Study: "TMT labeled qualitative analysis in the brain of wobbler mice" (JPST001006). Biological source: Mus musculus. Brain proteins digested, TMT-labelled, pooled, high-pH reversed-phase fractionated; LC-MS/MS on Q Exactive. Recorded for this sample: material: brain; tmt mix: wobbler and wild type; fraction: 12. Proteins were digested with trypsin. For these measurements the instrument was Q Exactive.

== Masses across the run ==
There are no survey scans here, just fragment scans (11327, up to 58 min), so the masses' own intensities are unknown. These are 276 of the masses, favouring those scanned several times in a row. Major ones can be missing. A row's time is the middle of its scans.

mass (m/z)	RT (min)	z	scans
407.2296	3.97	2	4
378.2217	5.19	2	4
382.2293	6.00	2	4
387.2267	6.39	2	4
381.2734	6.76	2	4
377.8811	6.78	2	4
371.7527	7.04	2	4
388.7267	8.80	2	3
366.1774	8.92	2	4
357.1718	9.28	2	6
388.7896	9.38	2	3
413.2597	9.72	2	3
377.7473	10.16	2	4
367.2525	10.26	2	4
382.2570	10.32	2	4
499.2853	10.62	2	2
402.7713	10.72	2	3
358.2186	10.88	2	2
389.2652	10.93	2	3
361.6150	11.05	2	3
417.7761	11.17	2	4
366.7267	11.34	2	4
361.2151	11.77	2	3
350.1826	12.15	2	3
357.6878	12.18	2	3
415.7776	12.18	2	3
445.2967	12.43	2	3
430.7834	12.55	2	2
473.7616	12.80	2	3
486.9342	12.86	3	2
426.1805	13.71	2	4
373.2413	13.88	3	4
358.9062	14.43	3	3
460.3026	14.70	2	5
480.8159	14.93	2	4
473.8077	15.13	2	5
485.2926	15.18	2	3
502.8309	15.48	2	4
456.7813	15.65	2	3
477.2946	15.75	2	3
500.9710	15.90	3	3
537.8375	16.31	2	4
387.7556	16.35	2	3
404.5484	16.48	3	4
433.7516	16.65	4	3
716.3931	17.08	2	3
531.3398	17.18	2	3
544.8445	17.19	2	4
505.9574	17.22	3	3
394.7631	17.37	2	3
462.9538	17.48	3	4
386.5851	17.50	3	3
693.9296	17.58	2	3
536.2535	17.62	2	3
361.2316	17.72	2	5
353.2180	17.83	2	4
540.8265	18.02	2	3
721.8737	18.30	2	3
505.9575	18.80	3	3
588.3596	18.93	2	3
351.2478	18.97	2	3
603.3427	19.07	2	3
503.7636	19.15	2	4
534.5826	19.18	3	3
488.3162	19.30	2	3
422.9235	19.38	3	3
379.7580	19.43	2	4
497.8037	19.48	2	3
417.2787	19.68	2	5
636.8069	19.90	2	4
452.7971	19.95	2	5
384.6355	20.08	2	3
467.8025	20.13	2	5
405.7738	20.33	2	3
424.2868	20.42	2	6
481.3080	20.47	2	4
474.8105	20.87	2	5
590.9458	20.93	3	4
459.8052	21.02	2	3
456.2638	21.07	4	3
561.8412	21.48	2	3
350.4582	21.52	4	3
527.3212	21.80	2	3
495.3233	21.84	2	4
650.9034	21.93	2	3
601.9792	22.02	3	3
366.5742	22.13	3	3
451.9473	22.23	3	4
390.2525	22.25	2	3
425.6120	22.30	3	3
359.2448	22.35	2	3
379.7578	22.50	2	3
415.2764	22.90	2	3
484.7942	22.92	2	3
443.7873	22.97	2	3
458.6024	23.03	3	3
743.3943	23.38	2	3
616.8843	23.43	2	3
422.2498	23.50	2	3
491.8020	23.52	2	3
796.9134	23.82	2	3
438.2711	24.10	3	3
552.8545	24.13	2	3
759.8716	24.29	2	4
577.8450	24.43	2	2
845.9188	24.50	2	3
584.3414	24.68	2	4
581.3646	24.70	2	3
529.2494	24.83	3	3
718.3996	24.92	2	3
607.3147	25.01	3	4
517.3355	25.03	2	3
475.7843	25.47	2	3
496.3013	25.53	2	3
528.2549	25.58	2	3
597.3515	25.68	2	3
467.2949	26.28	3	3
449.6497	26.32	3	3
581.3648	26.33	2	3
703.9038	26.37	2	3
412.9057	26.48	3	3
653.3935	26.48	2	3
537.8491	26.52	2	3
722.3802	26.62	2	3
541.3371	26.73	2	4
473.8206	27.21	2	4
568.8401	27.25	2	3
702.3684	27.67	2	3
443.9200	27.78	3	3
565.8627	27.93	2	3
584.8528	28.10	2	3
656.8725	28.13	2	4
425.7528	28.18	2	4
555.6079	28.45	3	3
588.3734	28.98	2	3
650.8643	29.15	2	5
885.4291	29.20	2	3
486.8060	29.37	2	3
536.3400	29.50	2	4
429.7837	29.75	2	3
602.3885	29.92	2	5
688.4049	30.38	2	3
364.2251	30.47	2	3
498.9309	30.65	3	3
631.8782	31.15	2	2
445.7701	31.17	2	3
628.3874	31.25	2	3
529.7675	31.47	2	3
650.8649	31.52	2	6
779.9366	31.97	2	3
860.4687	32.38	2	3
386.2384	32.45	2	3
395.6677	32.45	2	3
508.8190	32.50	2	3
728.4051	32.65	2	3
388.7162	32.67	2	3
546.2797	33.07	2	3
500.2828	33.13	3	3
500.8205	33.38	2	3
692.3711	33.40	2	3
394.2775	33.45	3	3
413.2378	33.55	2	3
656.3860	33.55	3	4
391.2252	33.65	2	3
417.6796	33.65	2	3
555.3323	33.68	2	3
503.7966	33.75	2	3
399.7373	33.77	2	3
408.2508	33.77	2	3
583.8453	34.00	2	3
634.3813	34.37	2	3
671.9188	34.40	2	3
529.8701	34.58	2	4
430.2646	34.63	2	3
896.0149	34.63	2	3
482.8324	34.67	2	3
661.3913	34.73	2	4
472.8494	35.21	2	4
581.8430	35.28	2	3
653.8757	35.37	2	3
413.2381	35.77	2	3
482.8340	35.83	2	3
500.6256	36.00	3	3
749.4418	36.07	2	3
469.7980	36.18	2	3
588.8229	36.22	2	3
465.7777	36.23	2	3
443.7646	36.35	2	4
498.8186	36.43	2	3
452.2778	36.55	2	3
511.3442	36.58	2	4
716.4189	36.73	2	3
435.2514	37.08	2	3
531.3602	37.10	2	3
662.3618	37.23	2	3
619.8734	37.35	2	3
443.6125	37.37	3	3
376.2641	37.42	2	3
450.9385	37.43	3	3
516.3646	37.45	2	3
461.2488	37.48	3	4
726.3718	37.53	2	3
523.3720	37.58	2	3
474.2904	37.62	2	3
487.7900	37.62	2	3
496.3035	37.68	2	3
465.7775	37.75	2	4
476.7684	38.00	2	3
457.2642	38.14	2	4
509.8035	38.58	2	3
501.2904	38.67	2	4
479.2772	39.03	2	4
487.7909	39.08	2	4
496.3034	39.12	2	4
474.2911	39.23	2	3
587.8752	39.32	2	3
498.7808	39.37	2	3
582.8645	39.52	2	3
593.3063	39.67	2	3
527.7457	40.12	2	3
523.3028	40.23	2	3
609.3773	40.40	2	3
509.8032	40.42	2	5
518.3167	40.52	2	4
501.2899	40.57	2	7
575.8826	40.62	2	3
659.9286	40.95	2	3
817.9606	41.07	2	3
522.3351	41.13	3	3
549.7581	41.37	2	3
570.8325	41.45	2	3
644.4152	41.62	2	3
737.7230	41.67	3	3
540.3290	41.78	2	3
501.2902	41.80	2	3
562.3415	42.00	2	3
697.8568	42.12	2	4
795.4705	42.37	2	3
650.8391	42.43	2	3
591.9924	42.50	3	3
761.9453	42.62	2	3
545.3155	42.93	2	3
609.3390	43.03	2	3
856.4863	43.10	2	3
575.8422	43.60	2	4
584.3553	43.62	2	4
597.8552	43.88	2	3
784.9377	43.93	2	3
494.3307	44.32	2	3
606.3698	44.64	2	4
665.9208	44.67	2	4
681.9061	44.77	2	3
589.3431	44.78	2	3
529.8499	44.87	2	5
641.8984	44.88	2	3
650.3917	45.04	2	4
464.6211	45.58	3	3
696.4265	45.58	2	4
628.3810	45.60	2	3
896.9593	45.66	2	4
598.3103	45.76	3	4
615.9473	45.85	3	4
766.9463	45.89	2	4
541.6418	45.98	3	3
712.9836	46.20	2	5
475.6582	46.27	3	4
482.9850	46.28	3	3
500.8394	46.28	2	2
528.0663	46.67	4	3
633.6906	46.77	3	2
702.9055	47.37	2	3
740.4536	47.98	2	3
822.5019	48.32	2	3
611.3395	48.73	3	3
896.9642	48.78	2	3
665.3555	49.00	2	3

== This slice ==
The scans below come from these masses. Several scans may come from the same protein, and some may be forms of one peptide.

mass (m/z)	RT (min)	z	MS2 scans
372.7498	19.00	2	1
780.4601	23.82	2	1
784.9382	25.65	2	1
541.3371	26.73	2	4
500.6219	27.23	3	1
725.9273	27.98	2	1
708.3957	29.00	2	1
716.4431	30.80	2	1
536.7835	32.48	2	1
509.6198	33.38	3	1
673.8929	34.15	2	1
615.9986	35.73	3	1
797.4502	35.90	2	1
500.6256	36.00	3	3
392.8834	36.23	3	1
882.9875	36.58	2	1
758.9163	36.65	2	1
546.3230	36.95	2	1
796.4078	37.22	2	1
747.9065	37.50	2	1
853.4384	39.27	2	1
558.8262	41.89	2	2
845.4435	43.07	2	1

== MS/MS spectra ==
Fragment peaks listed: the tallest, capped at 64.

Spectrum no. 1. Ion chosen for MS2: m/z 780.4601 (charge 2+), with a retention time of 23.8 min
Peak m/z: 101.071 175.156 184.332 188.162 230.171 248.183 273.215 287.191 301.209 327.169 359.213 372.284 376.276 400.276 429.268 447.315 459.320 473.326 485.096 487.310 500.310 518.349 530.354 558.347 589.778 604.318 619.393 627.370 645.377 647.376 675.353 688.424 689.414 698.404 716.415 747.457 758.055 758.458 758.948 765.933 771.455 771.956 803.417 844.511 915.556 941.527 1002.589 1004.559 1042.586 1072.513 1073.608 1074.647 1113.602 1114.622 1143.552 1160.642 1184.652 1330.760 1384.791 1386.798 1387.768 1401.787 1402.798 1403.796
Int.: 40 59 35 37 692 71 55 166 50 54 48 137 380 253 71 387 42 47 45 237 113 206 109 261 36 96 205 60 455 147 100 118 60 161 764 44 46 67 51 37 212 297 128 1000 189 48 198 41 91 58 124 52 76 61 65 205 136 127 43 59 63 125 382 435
Fragment matches:
376.28  y1 +K[TMT6plex]
447.32  y2 +A
518.35  y3 +A
619.39  y4 +T
747.46  y5 +Q
844.51  y6 +P
915.56  y7 +A
1002.59  y8 +S
1073.61  y9 +A
1160.64  y10 +S
287.19  b1 +[TMT6plex]-G
400.28  b2 +L
487.31  b3 +S
558.35  b4 +A
645.38  b5 +S
716.42  b6 +A
941.53  b8 +PQ
1042.59  b9 +T
1113.60  b10 +A
1184.65  b11 +A
627.37  b5-H2O
698.40  b6-H2O
372.28  a2
459.32  a3
530.35  a4
688.42  a6
771.46  prec-H2O²⁺
771.96  prec-NH3²⁺
327.17  internal-PQT
101.07  imm Q
230.17  intact tag
Putative peptide: [TMT6plex]-GLSASAPQTAAK[TMT6plex] [very strong]
From: BTB/POZ domain-containing protein 8 (Btbd8, D3YUB6)

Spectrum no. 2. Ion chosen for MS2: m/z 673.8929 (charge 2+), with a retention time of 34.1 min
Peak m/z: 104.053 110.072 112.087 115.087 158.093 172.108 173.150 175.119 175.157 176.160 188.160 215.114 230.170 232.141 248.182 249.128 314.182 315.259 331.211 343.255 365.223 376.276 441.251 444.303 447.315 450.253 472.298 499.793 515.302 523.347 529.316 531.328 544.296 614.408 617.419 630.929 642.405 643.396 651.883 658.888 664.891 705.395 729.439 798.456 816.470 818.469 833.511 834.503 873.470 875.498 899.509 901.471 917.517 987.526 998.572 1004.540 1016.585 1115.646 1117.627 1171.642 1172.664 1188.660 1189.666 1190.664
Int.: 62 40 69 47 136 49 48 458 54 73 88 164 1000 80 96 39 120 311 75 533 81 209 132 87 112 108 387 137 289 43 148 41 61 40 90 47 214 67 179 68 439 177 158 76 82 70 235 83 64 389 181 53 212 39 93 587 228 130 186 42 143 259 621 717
Fragment matches:
175.12  y1 +R
232.14  y2 +G
331.21  y3 +V
531.33  y5 +TV
705.40  y7 +SS
818.47  y8 +L
875.50  y9 +G
1004.54  y10 +E
343.26  b1 +[TMT6plex]-I
472.30  b2 +E
529.32  b3 +G
642.41  b4 +L
729.44  b5 +S
816.47  b6 +S
917.52  b7 +T
1016.59  b8 +V
1115.65  b9 +V
1172.66  b10 +G
158.09  y1-NH3
215.11  y2-NH3
314.18  y3-NH3
798.46  b6-H2O
899.51  b7-H2O
998.57  b8-H2O
315.26  a1
444.30  a2
614.41  a4
664.89  prec-H2O²⁺
112.09  imm R-NH3
230.17  intact tag
Putative peptide: [TMT6plex]-IEGLSSTVVGR [very strong]
From: BTB/POZ domain-containing protein 8 (Btbd8, D3YUB6)

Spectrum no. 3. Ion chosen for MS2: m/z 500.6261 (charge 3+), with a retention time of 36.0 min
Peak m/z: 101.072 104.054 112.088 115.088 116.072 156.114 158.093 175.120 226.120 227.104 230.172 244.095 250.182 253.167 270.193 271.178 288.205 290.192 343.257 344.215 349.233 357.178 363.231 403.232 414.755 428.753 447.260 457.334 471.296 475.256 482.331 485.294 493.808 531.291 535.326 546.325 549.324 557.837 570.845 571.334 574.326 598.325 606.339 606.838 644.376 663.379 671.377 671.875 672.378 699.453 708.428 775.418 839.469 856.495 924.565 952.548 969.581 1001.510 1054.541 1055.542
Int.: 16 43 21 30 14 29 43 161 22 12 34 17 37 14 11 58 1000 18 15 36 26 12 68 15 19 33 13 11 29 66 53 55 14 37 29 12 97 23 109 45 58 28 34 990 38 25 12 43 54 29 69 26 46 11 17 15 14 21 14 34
Fragment matches:
175.12  y1 +R
288.21  y2 +L
403.23  y3 +D
531.29  y4 +Q
644.38  y5 +L
775.42  y6 +M
1001.51  y8 +PE
343.26  b1 +[TMT6plex]-L
250.18  b2²⁺ +R
363.23  b4²⁺ +PE
856.50  b5 +M
428.75  b5²⁺
969.58  b6 +L
485.29  b6²⁺
549.32  b7²⁺ +Q
606.84  b8²⁺ +D
663.38  b9²⁺ +L
158.09  y1-NH3
270.19  y2-H2O
271.18  y2-NH3
482.33  b2-NH3
708.43  b4-NH3
839.47  b5-NH3
952.55  b6-NH3
598.33  b8-NH3²⁺
227.10  internal-PE
244.10  internal-QD
357.18  internal-LQD
101.07  imm Q
104.05  imm M
112.09  imm R-NH3
230.17  intact tag
Putative peptide: [TMT6plex]-LRPEMLQDLR [very strong]
From: Neuron-specific calcium-binding protein hippocalcin (Hpca, P84075)

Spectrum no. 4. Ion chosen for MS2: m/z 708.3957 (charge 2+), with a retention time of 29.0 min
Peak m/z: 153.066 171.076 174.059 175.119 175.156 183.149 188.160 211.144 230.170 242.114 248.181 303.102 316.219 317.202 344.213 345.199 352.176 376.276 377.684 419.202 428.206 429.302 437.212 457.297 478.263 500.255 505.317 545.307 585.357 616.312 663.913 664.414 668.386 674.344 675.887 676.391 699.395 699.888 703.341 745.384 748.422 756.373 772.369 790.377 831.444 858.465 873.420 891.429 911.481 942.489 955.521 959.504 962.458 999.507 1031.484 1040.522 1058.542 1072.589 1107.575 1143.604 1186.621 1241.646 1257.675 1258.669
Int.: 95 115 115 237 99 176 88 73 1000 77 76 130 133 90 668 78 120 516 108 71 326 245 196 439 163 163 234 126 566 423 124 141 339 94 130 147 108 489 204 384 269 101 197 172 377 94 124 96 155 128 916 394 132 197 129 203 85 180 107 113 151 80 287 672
Fragment matches:
376.28  y1 +K[TMT6plex]
505.32  y2 +E
668.39  y3 +Y
831.44  y4 +Y
959.50  y5 +Q
1072.59  y6 +I
344.21  b1 +[TMT6plex]-N
457.30  b2 +I
585.36  b3 +Q
748.42  b4 +Y
911.48  b5 +Y
1040.52  b6 +E
316.22  a1
429.30  a2
699.40  prec-H2O²⁺
699.89  prec-NH3²⁺
230.17  intact tag
Putative peptide: [TMT6plex]-NIQYYEK[TMT6plex] [very strong]
From: Sorting nexin-30 (Snx30, Q8CE50)

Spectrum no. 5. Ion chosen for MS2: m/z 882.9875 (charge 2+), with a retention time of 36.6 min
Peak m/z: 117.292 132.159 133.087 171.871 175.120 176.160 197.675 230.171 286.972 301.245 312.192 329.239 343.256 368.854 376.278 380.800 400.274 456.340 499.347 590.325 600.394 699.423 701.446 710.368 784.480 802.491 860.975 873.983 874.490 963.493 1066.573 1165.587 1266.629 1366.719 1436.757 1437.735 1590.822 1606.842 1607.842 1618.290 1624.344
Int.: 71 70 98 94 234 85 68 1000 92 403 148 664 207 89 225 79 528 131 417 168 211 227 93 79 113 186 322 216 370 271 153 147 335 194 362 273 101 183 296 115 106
Fragment matches:
175.12  y1 +R
590.33  y5
963.49  y8 +PFE
1165.59  y10 +TT
1266.63  y11 +T
1436.76  y13 +AV
329.24  b1 +[TMT6plex]-V
400.27  b2 +A
499.35  b3 +V
600.39  b4 +T
701.45  b5 +T
802.49  b6 +T
710.37  y13-NH3²⁺
784.48  b6-H2O
301.25  a1
873.98  prec-H2O²⁺
874.49  prec-NH3²⁺
230.17  intact tag
Putative peptide: [TMT6plex]-VAVTTTPFENTSIR [very strong]
From: Microtubule-associated serine/threonine-protein kinase 1 (Mast1, Q9R1L5)

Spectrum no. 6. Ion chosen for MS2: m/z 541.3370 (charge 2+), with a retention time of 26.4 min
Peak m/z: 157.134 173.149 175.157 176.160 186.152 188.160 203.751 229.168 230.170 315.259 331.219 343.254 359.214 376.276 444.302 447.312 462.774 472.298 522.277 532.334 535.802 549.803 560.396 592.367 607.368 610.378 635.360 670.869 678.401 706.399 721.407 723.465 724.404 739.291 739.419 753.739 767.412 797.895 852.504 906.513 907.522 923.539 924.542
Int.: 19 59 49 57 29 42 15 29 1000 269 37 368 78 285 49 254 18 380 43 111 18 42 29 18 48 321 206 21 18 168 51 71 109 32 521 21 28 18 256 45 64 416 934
Fragment matches: none
Putative peptide: unknown

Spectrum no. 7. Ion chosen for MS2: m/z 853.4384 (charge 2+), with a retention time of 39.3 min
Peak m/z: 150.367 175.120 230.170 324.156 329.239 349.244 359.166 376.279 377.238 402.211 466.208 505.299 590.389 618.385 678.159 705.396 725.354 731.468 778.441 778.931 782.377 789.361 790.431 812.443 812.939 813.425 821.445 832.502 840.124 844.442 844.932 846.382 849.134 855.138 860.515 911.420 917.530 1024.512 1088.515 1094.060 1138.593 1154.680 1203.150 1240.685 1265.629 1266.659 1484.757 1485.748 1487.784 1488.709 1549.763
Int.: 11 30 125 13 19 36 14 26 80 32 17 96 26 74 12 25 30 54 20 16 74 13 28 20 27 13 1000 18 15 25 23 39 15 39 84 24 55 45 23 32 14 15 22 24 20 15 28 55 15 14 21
Fragment matches:
175.12  y1 +R
466.21  y4 +SM[Oxidation]G
789.36  y7 +PPE
846.38  y8 +G
1088.52  y10 +LE
377.24  b1 +[TMT6plex]-F
505.30  b2 +Q
618.39  b3 +I
731.47  b4 +L
860.52  b5 +E
917.53  b6 +G
1240.69  b9 +PPE
402.21  y4-CH4SO
1024.51  y10-CH4SO
349.24  a1
590.39  a3
821.45  prec-CH4SO²⁺
844.44  prec-H2O²⁺
844.93  prec-NH3²⁺
324.16  internal-PPE
230.17  intact tag
Putative peptide: [TMT6plex]-FQILEGPPESM[Oxidation]GR [very strong]
From: Rab GDP dissociation inhibitor alpha (Gdi1, P50396)

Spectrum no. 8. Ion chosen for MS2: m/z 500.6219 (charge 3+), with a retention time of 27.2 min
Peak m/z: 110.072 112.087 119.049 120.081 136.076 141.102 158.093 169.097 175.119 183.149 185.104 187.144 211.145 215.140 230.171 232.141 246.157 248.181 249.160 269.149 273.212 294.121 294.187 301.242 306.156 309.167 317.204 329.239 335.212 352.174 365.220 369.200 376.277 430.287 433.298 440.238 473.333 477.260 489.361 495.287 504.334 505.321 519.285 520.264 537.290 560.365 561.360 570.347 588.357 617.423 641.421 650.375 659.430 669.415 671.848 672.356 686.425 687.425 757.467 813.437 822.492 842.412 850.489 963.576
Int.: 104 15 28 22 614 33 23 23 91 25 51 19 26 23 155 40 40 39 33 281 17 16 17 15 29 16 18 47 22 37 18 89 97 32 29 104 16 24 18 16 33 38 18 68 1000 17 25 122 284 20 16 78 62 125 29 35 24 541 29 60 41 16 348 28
Fragment matches:
175.12  y1 +R
232.14  y2 +G
369.20  y3 +H
185.10  y3²⁺
440.24  y4 +A
537.29  y5 +P
269.15  y5²⁺
650.38  y6 +I
813.44  y7 +Y
329.24  b1 +[TMT6plex]-V
430.29  b2 +T
588.36  b4 +AS
687.43  b5 +V
850.49  b6 +Y
963.58  b7 +I
158.09  y1-NH3
352.17  y3-NH3
520.26  y5-NH3
570.35  b4-H2O
669.42  b5-H2O
301.24  a1
473.33  a3
560.37  a4
659.43  a5
822.49  a6
141.10  internal-PA-CO
169.10  internal-PA
183.15  internal-IP-CO
211.15  internal-IP
306.16  internal-PAH
110.07  imm H
112.09  imm R-NH3
136.08  imm Y
230.17  intact tag
Putative peptide: [TMT6plex]-VTASVYIPAHGR [very strong]
From: WD repeat-containing protein 7 (Wdr7, Q920I9)

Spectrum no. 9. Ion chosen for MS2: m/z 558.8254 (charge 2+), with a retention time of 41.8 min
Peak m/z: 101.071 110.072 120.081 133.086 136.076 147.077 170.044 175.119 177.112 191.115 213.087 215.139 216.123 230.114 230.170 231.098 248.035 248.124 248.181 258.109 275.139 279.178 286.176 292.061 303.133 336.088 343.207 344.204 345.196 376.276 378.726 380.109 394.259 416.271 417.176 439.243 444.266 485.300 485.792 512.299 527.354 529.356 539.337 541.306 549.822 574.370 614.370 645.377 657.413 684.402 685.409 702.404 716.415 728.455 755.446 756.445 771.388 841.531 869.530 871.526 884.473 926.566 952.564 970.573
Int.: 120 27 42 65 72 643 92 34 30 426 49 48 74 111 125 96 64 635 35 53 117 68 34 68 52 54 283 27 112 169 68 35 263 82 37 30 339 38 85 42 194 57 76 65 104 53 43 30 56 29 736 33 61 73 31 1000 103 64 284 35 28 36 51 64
Fragment matches:
147.08  y1 +Q
248.12  y2 +T
345.20  b1 +[TMT6plex]-D
444.27  b2 +V
685.41  b4 +IQ
756.45  b5 +A
869.53  b6 +L
970.57  b7 +T
230.11  y2-H2O
231.10  y2-NH3
539.34  b3-H2O
952.56  b7-H2O
416.27  a2
529.36  a3
657.41  a4
728.46  a5
841.53  a6
549.82  prec-H2O²⁺
215.14  internal-LT
286.18  internal-ALT
101.07  imm Q
230.17  intact tag
Putative peptide: [TMT6plex]-DVIQALTQ [very strong]
From: AP-3 complex subunit beta-2 (Ap3b2, Q9JME5)

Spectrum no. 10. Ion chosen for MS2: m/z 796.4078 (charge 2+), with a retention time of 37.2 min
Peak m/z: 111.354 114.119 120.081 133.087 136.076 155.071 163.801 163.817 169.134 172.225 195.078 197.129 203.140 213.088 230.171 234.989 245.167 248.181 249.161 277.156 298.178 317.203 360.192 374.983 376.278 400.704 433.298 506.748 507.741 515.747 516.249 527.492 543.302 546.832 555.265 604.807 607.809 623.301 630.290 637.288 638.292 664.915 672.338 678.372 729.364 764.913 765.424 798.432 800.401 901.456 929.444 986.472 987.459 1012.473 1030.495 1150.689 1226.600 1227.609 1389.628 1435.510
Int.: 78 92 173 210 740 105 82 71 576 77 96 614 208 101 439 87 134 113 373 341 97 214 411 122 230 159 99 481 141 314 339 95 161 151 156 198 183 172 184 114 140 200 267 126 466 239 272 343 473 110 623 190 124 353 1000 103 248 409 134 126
Fragment matches:
203.14  y2 +LA
317.20  b1 +[TMT6plex]-S
543.30  b3 +PE
672.34  b4 +E
729.36  b5 +G
800.40  b6 +A
929.44  b7 +E
1030.50  b8 +T
1226.60  b10 +PV
1012.47  b8-H2O
298.18  internal-TPV
360.19  internal-PVY
136.08  imm Y
230.17  intact tag
Putative peptide: [TMT6plex]-SPEEGAETPVYLA [very strong]
From: Carbonyl reductase [NADPH] 1 (Cbr1, P48758)

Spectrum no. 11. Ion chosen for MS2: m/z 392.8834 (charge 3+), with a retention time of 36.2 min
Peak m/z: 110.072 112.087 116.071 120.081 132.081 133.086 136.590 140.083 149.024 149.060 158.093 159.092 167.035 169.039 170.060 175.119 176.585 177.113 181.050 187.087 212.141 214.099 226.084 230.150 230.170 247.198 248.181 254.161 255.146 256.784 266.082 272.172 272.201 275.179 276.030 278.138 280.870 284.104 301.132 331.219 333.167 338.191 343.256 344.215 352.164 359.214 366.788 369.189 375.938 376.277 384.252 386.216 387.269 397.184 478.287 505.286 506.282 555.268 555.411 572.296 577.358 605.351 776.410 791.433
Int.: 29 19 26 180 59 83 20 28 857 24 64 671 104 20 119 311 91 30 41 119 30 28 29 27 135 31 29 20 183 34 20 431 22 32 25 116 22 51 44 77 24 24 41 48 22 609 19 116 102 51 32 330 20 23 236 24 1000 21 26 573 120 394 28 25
Fragment matches:
175.12  y1 +R
272.17  y2 +P
136.59  y2²⁺
386.22  y3 +N
572.30  y4 +W
359.21  b1 +[TMT6plex]-E
506.28  b2 +F
605.35  b3 +V
791.43  b4 +W
158.09  y1-NH3
254.16  y2-H2O
255.15  y2-NH3
369.19  y3-NH3
555.27  y4-NH3
278.14  y4-NH3²⁺
331.22  a1
478.29  a2
577.36  a3
301.13  internal-WN
112.09  imm R-NH3
120.08  imm F
159.09  imm W
230.17  intact tag
Putative peptide: [TMT6plex]-EFVWNPR [very strong]
From: Sodium/potassium-transporting ATPase subunit beta-2 (Atp1b2, P14231)

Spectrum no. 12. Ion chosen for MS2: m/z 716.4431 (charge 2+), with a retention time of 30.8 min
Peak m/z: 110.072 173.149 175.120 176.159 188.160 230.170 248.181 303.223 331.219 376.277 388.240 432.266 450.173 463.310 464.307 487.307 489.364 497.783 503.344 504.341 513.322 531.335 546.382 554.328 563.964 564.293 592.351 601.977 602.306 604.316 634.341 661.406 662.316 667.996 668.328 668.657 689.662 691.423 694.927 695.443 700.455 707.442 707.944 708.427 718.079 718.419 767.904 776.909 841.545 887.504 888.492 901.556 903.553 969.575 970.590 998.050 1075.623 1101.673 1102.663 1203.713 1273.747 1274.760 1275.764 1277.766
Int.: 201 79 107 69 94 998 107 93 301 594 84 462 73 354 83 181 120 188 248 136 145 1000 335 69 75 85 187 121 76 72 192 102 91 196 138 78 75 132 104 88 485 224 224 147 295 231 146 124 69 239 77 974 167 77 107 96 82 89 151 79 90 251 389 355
Fragment matches:
376.28  y1 +K[TMT6plex]
463.31  y2 +S
592.35  y3 +E
691.42  y4 +V
901.56  y6 +PI
1101.67  y8 +TV
331.22  b1 +[TMT6plex]-T
432.27  b2 +T
531.34  b3 +V
969.58  b7
513.32  b3-H2O
303.22  a1
503.34  a3
707.44  prec-H2O²⁺
230.17  intact tag
707.94  prec-H2O²⁺ isotope
Putative peptide: [TMT6plex]-TTVPIVESK[TMT6plex] [very strong]
From: THO complex subunit 2 (Thoc2, B1AZI6)

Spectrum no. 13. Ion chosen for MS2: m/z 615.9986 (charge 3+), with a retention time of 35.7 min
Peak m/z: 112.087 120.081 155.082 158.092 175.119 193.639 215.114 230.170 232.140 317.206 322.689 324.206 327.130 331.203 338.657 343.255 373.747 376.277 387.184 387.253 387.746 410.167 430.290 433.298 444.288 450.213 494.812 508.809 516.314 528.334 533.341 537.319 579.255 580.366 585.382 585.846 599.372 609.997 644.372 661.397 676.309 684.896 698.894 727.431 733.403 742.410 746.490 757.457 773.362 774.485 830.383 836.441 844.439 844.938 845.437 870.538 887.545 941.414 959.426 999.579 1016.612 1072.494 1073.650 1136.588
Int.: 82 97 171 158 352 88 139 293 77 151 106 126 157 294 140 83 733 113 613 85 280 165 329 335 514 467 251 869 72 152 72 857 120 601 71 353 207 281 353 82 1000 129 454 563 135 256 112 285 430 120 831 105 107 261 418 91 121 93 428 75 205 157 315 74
Fragment matches:
175.12  y1 +R
232.14  y2 +G
450.21  y4 +SM
579.26  y5 +E
676.31  y6 +P
338.66  y6²⁺
773.36  y7 +P
387.18  y7²⁺
830.38  y8 +G
959.43  y9 +E
193.64  b1²⁺ +[TMT6plex]-R
533.34  b2 +F
661.40  b3 +Q
331.20  b3²⁺
774.49  b4 +I
387.75  b4²⁺
444.29  b5²⁺ +L
1016.61  b6 +E
508.81  b6²⁺
537.32  b7²⁺ +G
585.85  b8²⁺ +P
698.89  b10²⁺ +PE
742.41  b11²⁺ +S
836.44  b13²⁺ +MG
158.09  y1-NH3
215.11  y2-NH3
941.41  y9-H2O
516.31  b2-NH3
644.37  b3-NH3
322.69  b3-NH3²⁺
757.46  b4-NH3
870.54  b5-NH3
999.58  b6-NH3
733.40  b11-H2O²⁺
746.49  a4
610.00  prec-H2O³⁺
155.08  internal-GP
112.09  imm R-NH3
120.08  imm F
230.17  intact tag
Putative peptide: [TMT6plex]-RFQILEGPPESMGR [very strong]
From: Rab GDP dissociation inhibitor alpha (Gdi1, P50396)

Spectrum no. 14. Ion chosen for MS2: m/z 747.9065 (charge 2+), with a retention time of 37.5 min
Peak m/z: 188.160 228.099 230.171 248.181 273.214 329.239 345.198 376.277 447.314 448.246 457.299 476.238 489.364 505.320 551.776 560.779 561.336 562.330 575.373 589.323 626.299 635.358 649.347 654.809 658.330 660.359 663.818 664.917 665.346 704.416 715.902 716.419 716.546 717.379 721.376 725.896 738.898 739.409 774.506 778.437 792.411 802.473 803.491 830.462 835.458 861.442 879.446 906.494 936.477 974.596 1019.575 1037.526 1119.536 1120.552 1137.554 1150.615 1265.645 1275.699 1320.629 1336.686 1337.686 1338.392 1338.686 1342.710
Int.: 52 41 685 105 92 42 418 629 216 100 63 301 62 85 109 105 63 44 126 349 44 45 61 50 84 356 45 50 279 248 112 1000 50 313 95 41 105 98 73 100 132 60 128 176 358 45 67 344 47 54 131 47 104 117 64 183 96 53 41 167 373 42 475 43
Fragment matches:
376.28  y1 +K[TMT6plex]
505.32  y2 +E
665.35  y3 +C[Carbamidomethyl]
778.44  y4 +I
835.46  y5 +G
906.49  y6 +A
1019.58  y7 +L
1150.62  y8 +M
345.20  b1 +[TMT6plex]-D
476.24  b2 +M
589.32  b3 +L
660.36  b4 +A
717.38  b5 +G
830.46  b6 +I
1119.54  b8 +C[Carbamidomethyl]E
448.25  a2
802.47  a6
738.90  prec-H2O²⁺
230.17  intact tag
Putative peptide: [TMT6plex]-DMLAGIC[Carbamidomethyl]EK[TMT6plex] [very strong]
From: Regulator of G-protein signaling 14 (Rgs14, P97492)

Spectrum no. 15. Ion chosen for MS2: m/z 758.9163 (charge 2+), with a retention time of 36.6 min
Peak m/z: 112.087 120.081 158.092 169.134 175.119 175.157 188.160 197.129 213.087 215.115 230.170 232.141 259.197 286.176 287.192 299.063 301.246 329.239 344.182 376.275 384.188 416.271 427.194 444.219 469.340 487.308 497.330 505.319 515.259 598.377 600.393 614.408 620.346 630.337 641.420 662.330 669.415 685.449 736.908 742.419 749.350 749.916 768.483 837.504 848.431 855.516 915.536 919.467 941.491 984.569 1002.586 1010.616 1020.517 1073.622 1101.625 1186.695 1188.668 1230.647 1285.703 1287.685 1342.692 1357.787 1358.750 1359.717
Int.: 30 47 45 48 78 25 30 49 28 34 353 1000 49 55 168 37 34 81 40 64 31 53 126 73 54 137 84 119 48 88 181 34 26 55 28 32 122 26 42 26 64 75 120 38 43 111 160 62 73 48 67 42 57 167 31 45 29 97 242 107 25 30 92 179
Fragment matches:
175.12  y1 +R
232.14  y2 +G
444.22  y4 +PD
515.26  y5 +A
662.33  y6 +F
848.43  y8 +VS
919.47  y9 +A
1020.52  y10 +T
1230.65  y12 +PI
287.19  b1 +[TMT6plex]-G
497.33  b3 +PI
598.38  b4 +T
669.42  b5 +A
768.48  b6 +V
855.52  b7 +S
1002.59  b8 +F
1073.62  b9 +A
1285.70  b11 +PD
158.09  y1-NH3
215.12  y2-NH3
427.19  y4-NH3
837.50  b7-H2O
984.57  b8-H2O
259.20  a1
469.34  a3
641.42  a5
749.92  prec-H2O²⁺
213.09  internal-PD
286.18  internal-ITA
112.09  imm R-NH3
120.08  imm F
230.17  intact tag
Putative peptide: [TMT6plex]-GPITAVSFAPDGR [very strong]
From: WD repeat-containing protein 7 (Wdr7, Q920I9)

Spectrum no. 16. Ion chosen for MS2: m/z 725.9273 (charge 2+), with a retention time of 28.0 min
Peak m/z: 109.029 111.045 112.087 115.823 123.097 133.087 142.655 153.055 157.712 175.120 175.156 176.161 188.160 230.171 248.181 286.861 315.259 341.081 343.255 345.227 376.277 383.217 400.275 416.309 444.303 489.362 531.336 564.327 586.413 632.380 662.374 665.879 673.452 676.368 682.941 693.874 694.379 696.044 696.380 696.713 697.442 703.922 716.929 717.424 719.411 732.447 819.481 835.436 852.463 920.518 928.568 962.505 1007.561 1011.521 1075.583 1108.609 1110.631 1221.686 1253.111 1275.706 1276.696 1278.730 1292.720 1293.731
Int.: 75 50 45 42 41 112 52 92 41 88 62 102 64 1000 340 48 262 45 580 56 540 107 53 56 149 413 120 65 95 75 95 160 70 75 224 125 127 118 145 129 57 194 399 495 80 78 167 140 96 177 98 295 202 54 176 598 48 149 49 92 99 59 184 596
Fragment matches:
376.28  y1 +K[TMT6plex]
489.36  y2 +L
732.45  y4 +NE
819.48  y5 +S
1007.56  y7 +ST
1108.61  y8 +T
343.26  b1 +[TMT6plex]-L
444.30  b2 +T
531.34  b3 +S
632.38  b4 +T
719.41  b5 +S
962.51  b7 +NE
1075.58  b8 +L
315.26  a1
416.31  a2
716.93  prec-H2O²⁺
717.42  prec-NH3²⁺
230.17  intact tag
Putative peptide: [TMT6plex]-LTSTSNELK[TMT6plex] [very strong]
From: UV radiation resistance-associated protein (Uvrag, Q8K245)

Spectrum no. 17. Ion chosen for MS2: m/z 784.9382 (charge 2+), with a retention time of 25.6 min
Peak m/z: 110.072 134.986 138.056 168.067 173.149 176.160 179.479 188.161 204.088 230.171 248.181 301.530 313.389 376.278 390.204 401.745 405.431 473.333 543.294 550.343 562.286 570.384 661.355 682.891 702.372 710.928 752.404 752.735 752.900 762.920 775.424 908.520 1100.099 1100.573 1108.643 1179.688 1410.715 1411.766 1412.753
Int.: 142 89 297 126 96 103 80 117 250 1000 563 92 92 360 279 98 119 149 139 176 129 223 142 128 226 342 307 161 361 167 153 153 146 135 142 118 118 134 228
Fragment matches:
376.28  y1 +K[TMT6plex]
550.34  y3 +SS
908.52  y7
1108.64  y9 +TV
1179.69  y10 +A
390.20  b1 +[TMT6plex]-C[Carbamidomethyl]
562.29  b3 +AT
661.36  b4 +V
230.17  intact tag
Putative peptide: [TMT6plex]-C[Carbamidomethyl]ATVTSAVSSK[TMT6plex] [very strong]
From: BTB/POZ domain-containing protein 8 (Btbd8, D3YUB6)

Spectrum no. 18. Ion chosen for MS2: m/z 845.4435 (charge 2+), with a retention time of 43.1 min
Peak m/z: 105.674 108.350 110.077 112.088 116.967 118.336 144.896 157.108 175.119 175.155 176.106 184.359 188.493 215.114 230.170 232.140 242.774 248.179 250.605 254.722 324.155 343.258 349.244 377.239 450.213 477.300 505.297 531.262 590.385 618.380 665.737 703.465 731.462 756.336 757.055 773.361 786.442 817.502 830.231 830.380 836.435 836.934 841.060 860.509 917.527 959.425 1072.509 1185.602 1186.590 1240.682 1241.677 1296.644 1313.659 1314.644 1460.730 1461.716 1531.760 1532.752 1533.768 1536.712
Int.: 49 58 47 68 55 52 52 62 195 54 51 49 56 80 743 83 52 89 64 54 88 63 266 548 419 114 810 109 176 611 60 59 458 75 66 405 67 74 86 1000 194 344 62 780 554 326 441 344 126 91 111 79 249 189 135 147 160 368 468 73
Relative to scan 7, this peptide measures about 15.99 Da lighter. Shared peaks include scan 7's b1, b2, b3, b4, b5, b6, b9 and y1. Shifted by that mass: scan 7's y4 to 450.21, y7 to 773.36, y8 to 830.38, y10 to 1072.51.
Fragment matches:
175.12  y1 +R
232.14  y2 +G
450.21  y4 +SM
773.36  y7 +PPE
830.38  y8 +G
959.43  y9 +E
1072.51  y10 +L
1185.60  y11 +I
1313.66  y12 +Q
377.24  b1 +[TMT6plex]-F
505.30  b2 +Q
618.38  b3 +I
731.46  b4 +L
860.51  b5 +E
917.53  b6 +G
1240.68  b9 +PPE
157.11  y1-H2O
215.11  y2-NH3
756.34  y7-NH3
349.24  a1
477.30  a2
590.39  a3
703.47  a4
836.44  prec-H2O²⁺
836.93  prec-NH3²⁺
324.16  internal-PPE
112.09  imm R-NH3
230.17  intact tag
1241.68  b9 isotope
Putative peptide: [TMT6plex]-FQILEGPPESMGR [very strong]
From: Rab GDP dissociation inhibitor alpha (Gdi1, P50396)

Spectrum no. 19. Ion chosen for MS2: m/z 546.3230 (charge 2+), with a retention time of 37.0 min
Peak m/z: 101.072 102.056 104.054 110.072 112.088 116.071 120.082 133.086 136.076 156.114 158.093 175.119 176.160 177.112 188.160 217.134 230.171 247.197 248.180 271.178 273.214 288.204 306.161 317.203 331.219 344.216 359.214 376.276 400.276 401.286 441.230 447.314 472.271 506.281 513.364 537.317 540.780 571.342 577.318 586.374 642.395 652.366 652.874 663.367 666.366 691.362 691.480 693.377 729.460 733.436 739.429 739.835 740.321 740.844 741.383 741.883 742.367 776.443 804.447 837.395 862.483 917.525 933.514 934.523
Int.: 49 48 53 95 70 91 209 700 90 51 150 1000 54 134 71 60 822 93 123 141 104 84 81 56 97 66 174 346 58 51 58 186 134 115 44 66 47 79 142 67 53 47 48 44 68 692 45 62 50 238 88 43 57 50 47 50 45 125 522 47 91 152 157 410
Fragment matches:
175.12  y1 +R
288.20  y2 +I
401.29  y3 +L
586.37  y5 +AN
733.44  y6 +F
359.21  b1 +[TMT6plex]-E
506.28  b2 +F
577.32  b3 +A
691.36  b4 +N
804.45  b5 +L
917.53  b6 +I
158.09  y1-NH3
271.18  y2-NH3
331.22  a1
663.37  a4
537.32  prec-H2O²⁺
102.06  imm E
112.09  imm R-NH3
120.08  imm F
230.17  intact tag
Putative peptide: [TMT6plex]-EFANLIR [very strong]
From: Transmembrane and coiled-coil domain protein 3 (Tmcc3, Q8R310)

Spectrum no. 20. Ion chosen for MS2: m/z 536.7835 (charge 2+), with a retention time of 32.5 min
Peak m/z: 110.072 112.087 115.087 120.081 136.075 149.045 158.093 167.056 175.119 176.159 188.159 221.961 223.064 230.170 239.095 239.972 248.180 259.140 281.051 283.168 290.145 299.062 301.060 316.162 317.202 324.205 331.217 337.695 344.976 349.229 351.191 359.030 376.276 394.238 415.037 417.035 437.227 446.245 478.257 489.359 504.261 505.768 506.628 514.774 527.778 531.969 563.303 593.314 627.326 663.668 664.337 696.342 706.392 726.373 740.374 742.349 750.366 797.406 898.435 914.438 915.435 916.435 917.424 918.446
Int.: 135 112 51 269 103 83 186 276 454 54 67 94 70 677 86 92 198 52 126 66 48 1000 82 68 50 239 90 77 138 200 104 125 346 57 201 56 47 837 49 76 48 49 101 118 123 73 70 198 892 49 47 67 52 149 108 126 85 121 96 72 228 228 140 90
Fragment matches:
175.12  y1 +R
627.33  y5
742.35  y6 +N[Deamidated]
331.22  b1 +[TMT6plex]-T
446.25  b2 +N[Deamidated]
593.31  b3 +F
740.37  b4 +F
797.41  b5 +G
898.44  b6 +T
158.09  y1-NH3
259.14  y2-NH3
316.16  y3-NH3
527.78  prec-H2O²⁺
112.09  imm R-NH3
120.08  imm F
230.17  intact tag
Putative peptide: [TMT6plex]-TN[Deamidated]FFGTR [very strong]
From: Carbonyl reductase [NADPH] 1 (Cbr1, P48758)

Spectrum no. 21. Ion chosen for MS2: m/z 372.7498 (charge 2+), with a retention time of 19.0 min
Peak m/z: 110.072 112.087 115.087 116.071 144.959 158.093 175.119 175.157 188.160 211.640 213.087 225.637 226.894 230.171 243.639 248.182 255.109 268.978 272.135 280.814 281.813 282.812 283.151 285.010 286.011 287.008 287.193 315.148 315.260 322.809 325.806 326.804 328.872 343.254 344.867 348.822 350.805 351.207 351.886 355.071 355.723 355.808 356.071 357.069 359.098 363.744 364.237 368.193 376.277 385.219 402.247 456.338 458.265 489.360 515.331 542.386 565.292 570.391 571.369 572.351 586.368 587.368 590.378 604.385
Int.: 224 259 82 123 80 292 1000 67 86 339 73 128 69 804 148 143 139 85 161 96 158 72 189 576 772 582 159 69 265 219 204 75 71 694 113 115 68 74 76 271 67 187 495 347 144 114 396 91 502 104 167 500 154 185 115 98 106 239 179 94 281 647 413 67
Fragment matches: none
Putative peptide: none found

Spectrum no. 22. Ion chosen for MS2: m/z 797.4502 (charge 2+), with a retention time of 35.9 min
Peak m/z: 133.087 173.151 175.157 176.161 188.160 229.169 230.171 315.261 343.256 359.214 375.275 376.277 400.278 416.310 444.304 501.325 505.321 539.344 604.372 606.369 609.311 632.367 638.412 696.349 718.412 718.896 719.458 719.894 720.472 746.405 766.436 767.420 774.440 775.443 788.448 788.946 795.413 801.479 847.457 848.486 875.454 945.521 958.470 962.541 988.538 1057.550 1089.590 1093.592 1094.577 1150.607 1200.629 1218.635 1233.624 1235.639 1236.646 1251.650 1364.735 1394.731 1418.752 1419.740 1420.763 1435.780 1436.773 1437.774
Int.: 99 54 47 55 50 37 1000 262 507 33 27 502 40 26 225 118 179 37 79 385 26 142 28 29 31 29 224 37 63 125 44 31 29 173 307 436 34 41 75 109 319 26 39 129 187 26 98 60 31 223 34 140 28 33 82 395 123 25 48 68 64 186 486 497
Fragment matches:
376.28  y1 +K[TMT6plex]
505.32  y2 +E
606.37  y3 +T
719.46  y4 +I
962.54  y6 +NE
1093.59  y7 +M
1150.61  y8 +G
1251.65  y9 +T
343.26  b1 +[TMT6plex]-L
444.30  b2 +T
501.33  b3 +G
632.37  b4 +M
746.41  b5 +N
875.45  b6 +E
988.54  b7 +I
1089.59  b8 +T
1218.64  b9 +E
945.52  y6-NH3
1200.63  b9-H2O
315.26  a1
416.31  a2
604.37  a4
718.41  a5
847.46  a6
788.45  prec-H2O²⁺
788.95  prec-NH3²⁺
230.17  intact tag
Putative peptide: [TMT6plex]-LTGMNEITEK[TMT6plex] [very strong]
From: AP-3 complex subunit beta-2 (Ap3b2, Q9JME5)
Likely interfering peptide: [TMT6plex]-ESYSVYVYK[TMT6plex], 2+, precursor 798.44. Ions: y2 539.34, b3 609.31, y3 638.41, b4 696.35, b5 795.41, y4 801.48, b6 958.47, b7 1057.55

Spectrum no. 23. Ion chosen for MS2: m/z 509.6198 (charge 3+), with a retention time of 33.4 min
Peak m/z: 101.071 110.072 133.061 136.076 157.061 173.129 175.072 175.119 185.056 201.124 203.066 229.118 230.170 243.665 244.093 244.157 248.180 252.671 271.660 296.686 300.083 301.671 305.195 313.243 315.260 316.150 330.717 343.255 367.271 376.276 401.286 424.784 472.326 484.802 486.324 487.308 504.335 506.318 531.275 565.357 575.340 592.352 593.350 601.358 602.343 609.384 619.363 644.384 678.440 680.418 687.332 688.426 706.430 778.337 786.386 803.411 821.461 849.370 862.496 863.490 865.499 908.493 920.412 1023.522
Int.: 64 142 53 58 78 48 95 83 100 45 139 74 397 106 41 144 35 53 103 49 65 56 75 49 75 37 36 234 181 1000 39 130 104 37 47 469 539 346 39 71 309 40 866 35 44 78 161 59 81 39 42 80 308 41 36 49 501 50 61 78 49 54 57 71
Fragment matches:
376.28  y1 +K[TMT6plex]
504.34  y2 +Q
252.67  y2²⁺
619.36  y3 +D
343.26  b1 +[TMT6plex]-L
506.32  b2 +Y
593.35  b3 +S
706.43  b4 +L
821.46  b5 +D
908.49  b6 +S
1023.52  b7 +D
486.32  y2-H2O
487.31  y2-NH3
244.16  y2-NH3²⁺
301.67  y3-NH3²⁺
803.41  y5-H2O
575.34  b3-H2O
688.43  b4-H2O
315.26  a1
565.36  a3
678.44  a4
173.13  internal-SL-CO
175.07  internal-DS-CO
185.06  internal-DS-H2O
201.12  internal-SL
203.07  internal-DS
229.12  internal-LD
244.09  internal-DQ
316.15  internal-SLD
101.07  imm Q
136.08  imm Y
230.17  intact tag
Putative peptide: [TMT6plex]-LYSLDSDQK[TMT6plex] [very strong]
From: AP-3 complex subunit beta-2 (Ap3b2, Q9JME5)
Likely interfering peptide: [TMT6plex]-WDSC[Carbamidomethyl]AAHAILR, 3+, precursor 510.27. Ions: y1 175.12, y3 401.29, y4 472.33, b2 531.28, y5 609.38, y6 680.42, b4 778.34, b6 920.41

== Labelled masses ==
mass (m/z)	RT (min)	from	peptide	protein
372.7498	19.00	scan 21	unassigned	-
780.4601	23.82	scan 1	[TMT6plex]-GLSASAPQTAAK[TMT6plex]	Btbd8
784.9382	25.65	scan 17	[TMT6plex]-C[Carbamidomethyl]ATVTSAVSSK[TMT6plex]	Btbd8
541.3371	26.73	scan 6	unassigned	-
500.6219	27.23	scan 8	[TMT6plex]-VTASVYIPAHGR	Wdr7
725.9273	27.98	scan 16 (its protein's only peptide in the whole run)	[TMT6plex]-LTSTSNELK[TMT6plex]	Uvrag (rests on one peptide)
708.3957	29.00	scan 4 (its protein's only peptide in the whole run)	[TMT6plex]-NIQYYEK[TMT6plex]	Snx30 (rests on one peptide)
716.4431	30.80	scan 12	[TMT6plex]-TTVPIVESK[TMT6plex]	Thoc2
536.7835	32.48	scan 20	[TMT6plex]-TN[Deamidated]FFGTR	Cbr1
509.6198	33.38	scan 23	[TMT6plex]-LYSLDSDQK[TMT6plex]	Ap3b2
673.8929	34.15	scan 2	[TMT6plex]-IEGLSSTVVGR	Btbd8
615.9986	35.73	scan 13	[TMT6plex]-RFQILEGPPESMGR	Gdi1
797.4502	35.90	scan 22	[TMT6plex]-LTGMNEITEK[TMT6plex]	Ap3b2
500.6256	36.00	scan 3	[TMT6plex]-LRPEMLQDLR	Hpca
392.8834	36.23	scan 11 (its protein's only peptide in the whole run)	[TMT6plex]-EFVWNPR	Atp1b2 (rests on one peptide)
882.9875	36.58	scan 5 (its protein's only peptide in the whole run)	[TMT6plex]-VAVTTTPFENTSIR	Mast1 (rests on one peptide)
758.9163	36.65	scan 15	[TMT6plex]-GPITAVSFAPDGR	Wdr7
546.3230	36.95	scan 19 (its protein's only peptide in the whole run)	[TMT6plex]-EFANLIR	Tmcc3 (rests on one peptide)
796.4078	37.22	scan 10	[TMT6plex]-SPEEGAETPVYLA	Cbr1
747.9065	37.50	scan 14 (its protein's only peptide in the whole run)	[TMT6plex]-DMLAGIC[Carbamidomethyl]EK[TMT6plex]	Rgs14 (rests on one peptide)
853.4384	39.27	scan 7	[TMT6plex]-FQILEGPPESM[Oxidation]GR	Gdi1
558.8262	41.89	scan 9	[TMT6plex]-DVIQALTQ	Ap3b2
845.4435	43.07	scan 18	[TMT6plex]-FQILEGPPESMGR	Gdi1

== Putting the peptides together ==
- Scans 1, 2 and 17: 3 peptides of BTB/POZ domain-containing protein 8 (Btbd8, D3YUB6). These scans cover residues 643-653, 809-820 and 1151-1161 of its 1751 residues.
- Scans 7, 13 and 18: 2 peptides of Rab GDP dissociation inhibitor alpha (Gdi1, P50396). These scans cover residues 55-68 of its 447 residues.
- Scans 8 and 15: 2 peptides of WD repeat-containing protein 7 (Wdr7, Q920I9). These scans cover residues 409-420 and 1394-1406 of its 1489 residues.
- Scans 9, 22 and 23: 3 peptides of AP-3 complex subunit beta-2 (Ap3b2, Q9JME5). These scans cover residues 172-180, 989-998 and 1075-1082 of its 1082 residues.
- Scans 10 and 20: 2 peptides of Carbonyl reductase [NADPH] 1 (Cbr1, P48758). These scans cover residues 113-119 and 243-255 of its 277 residues.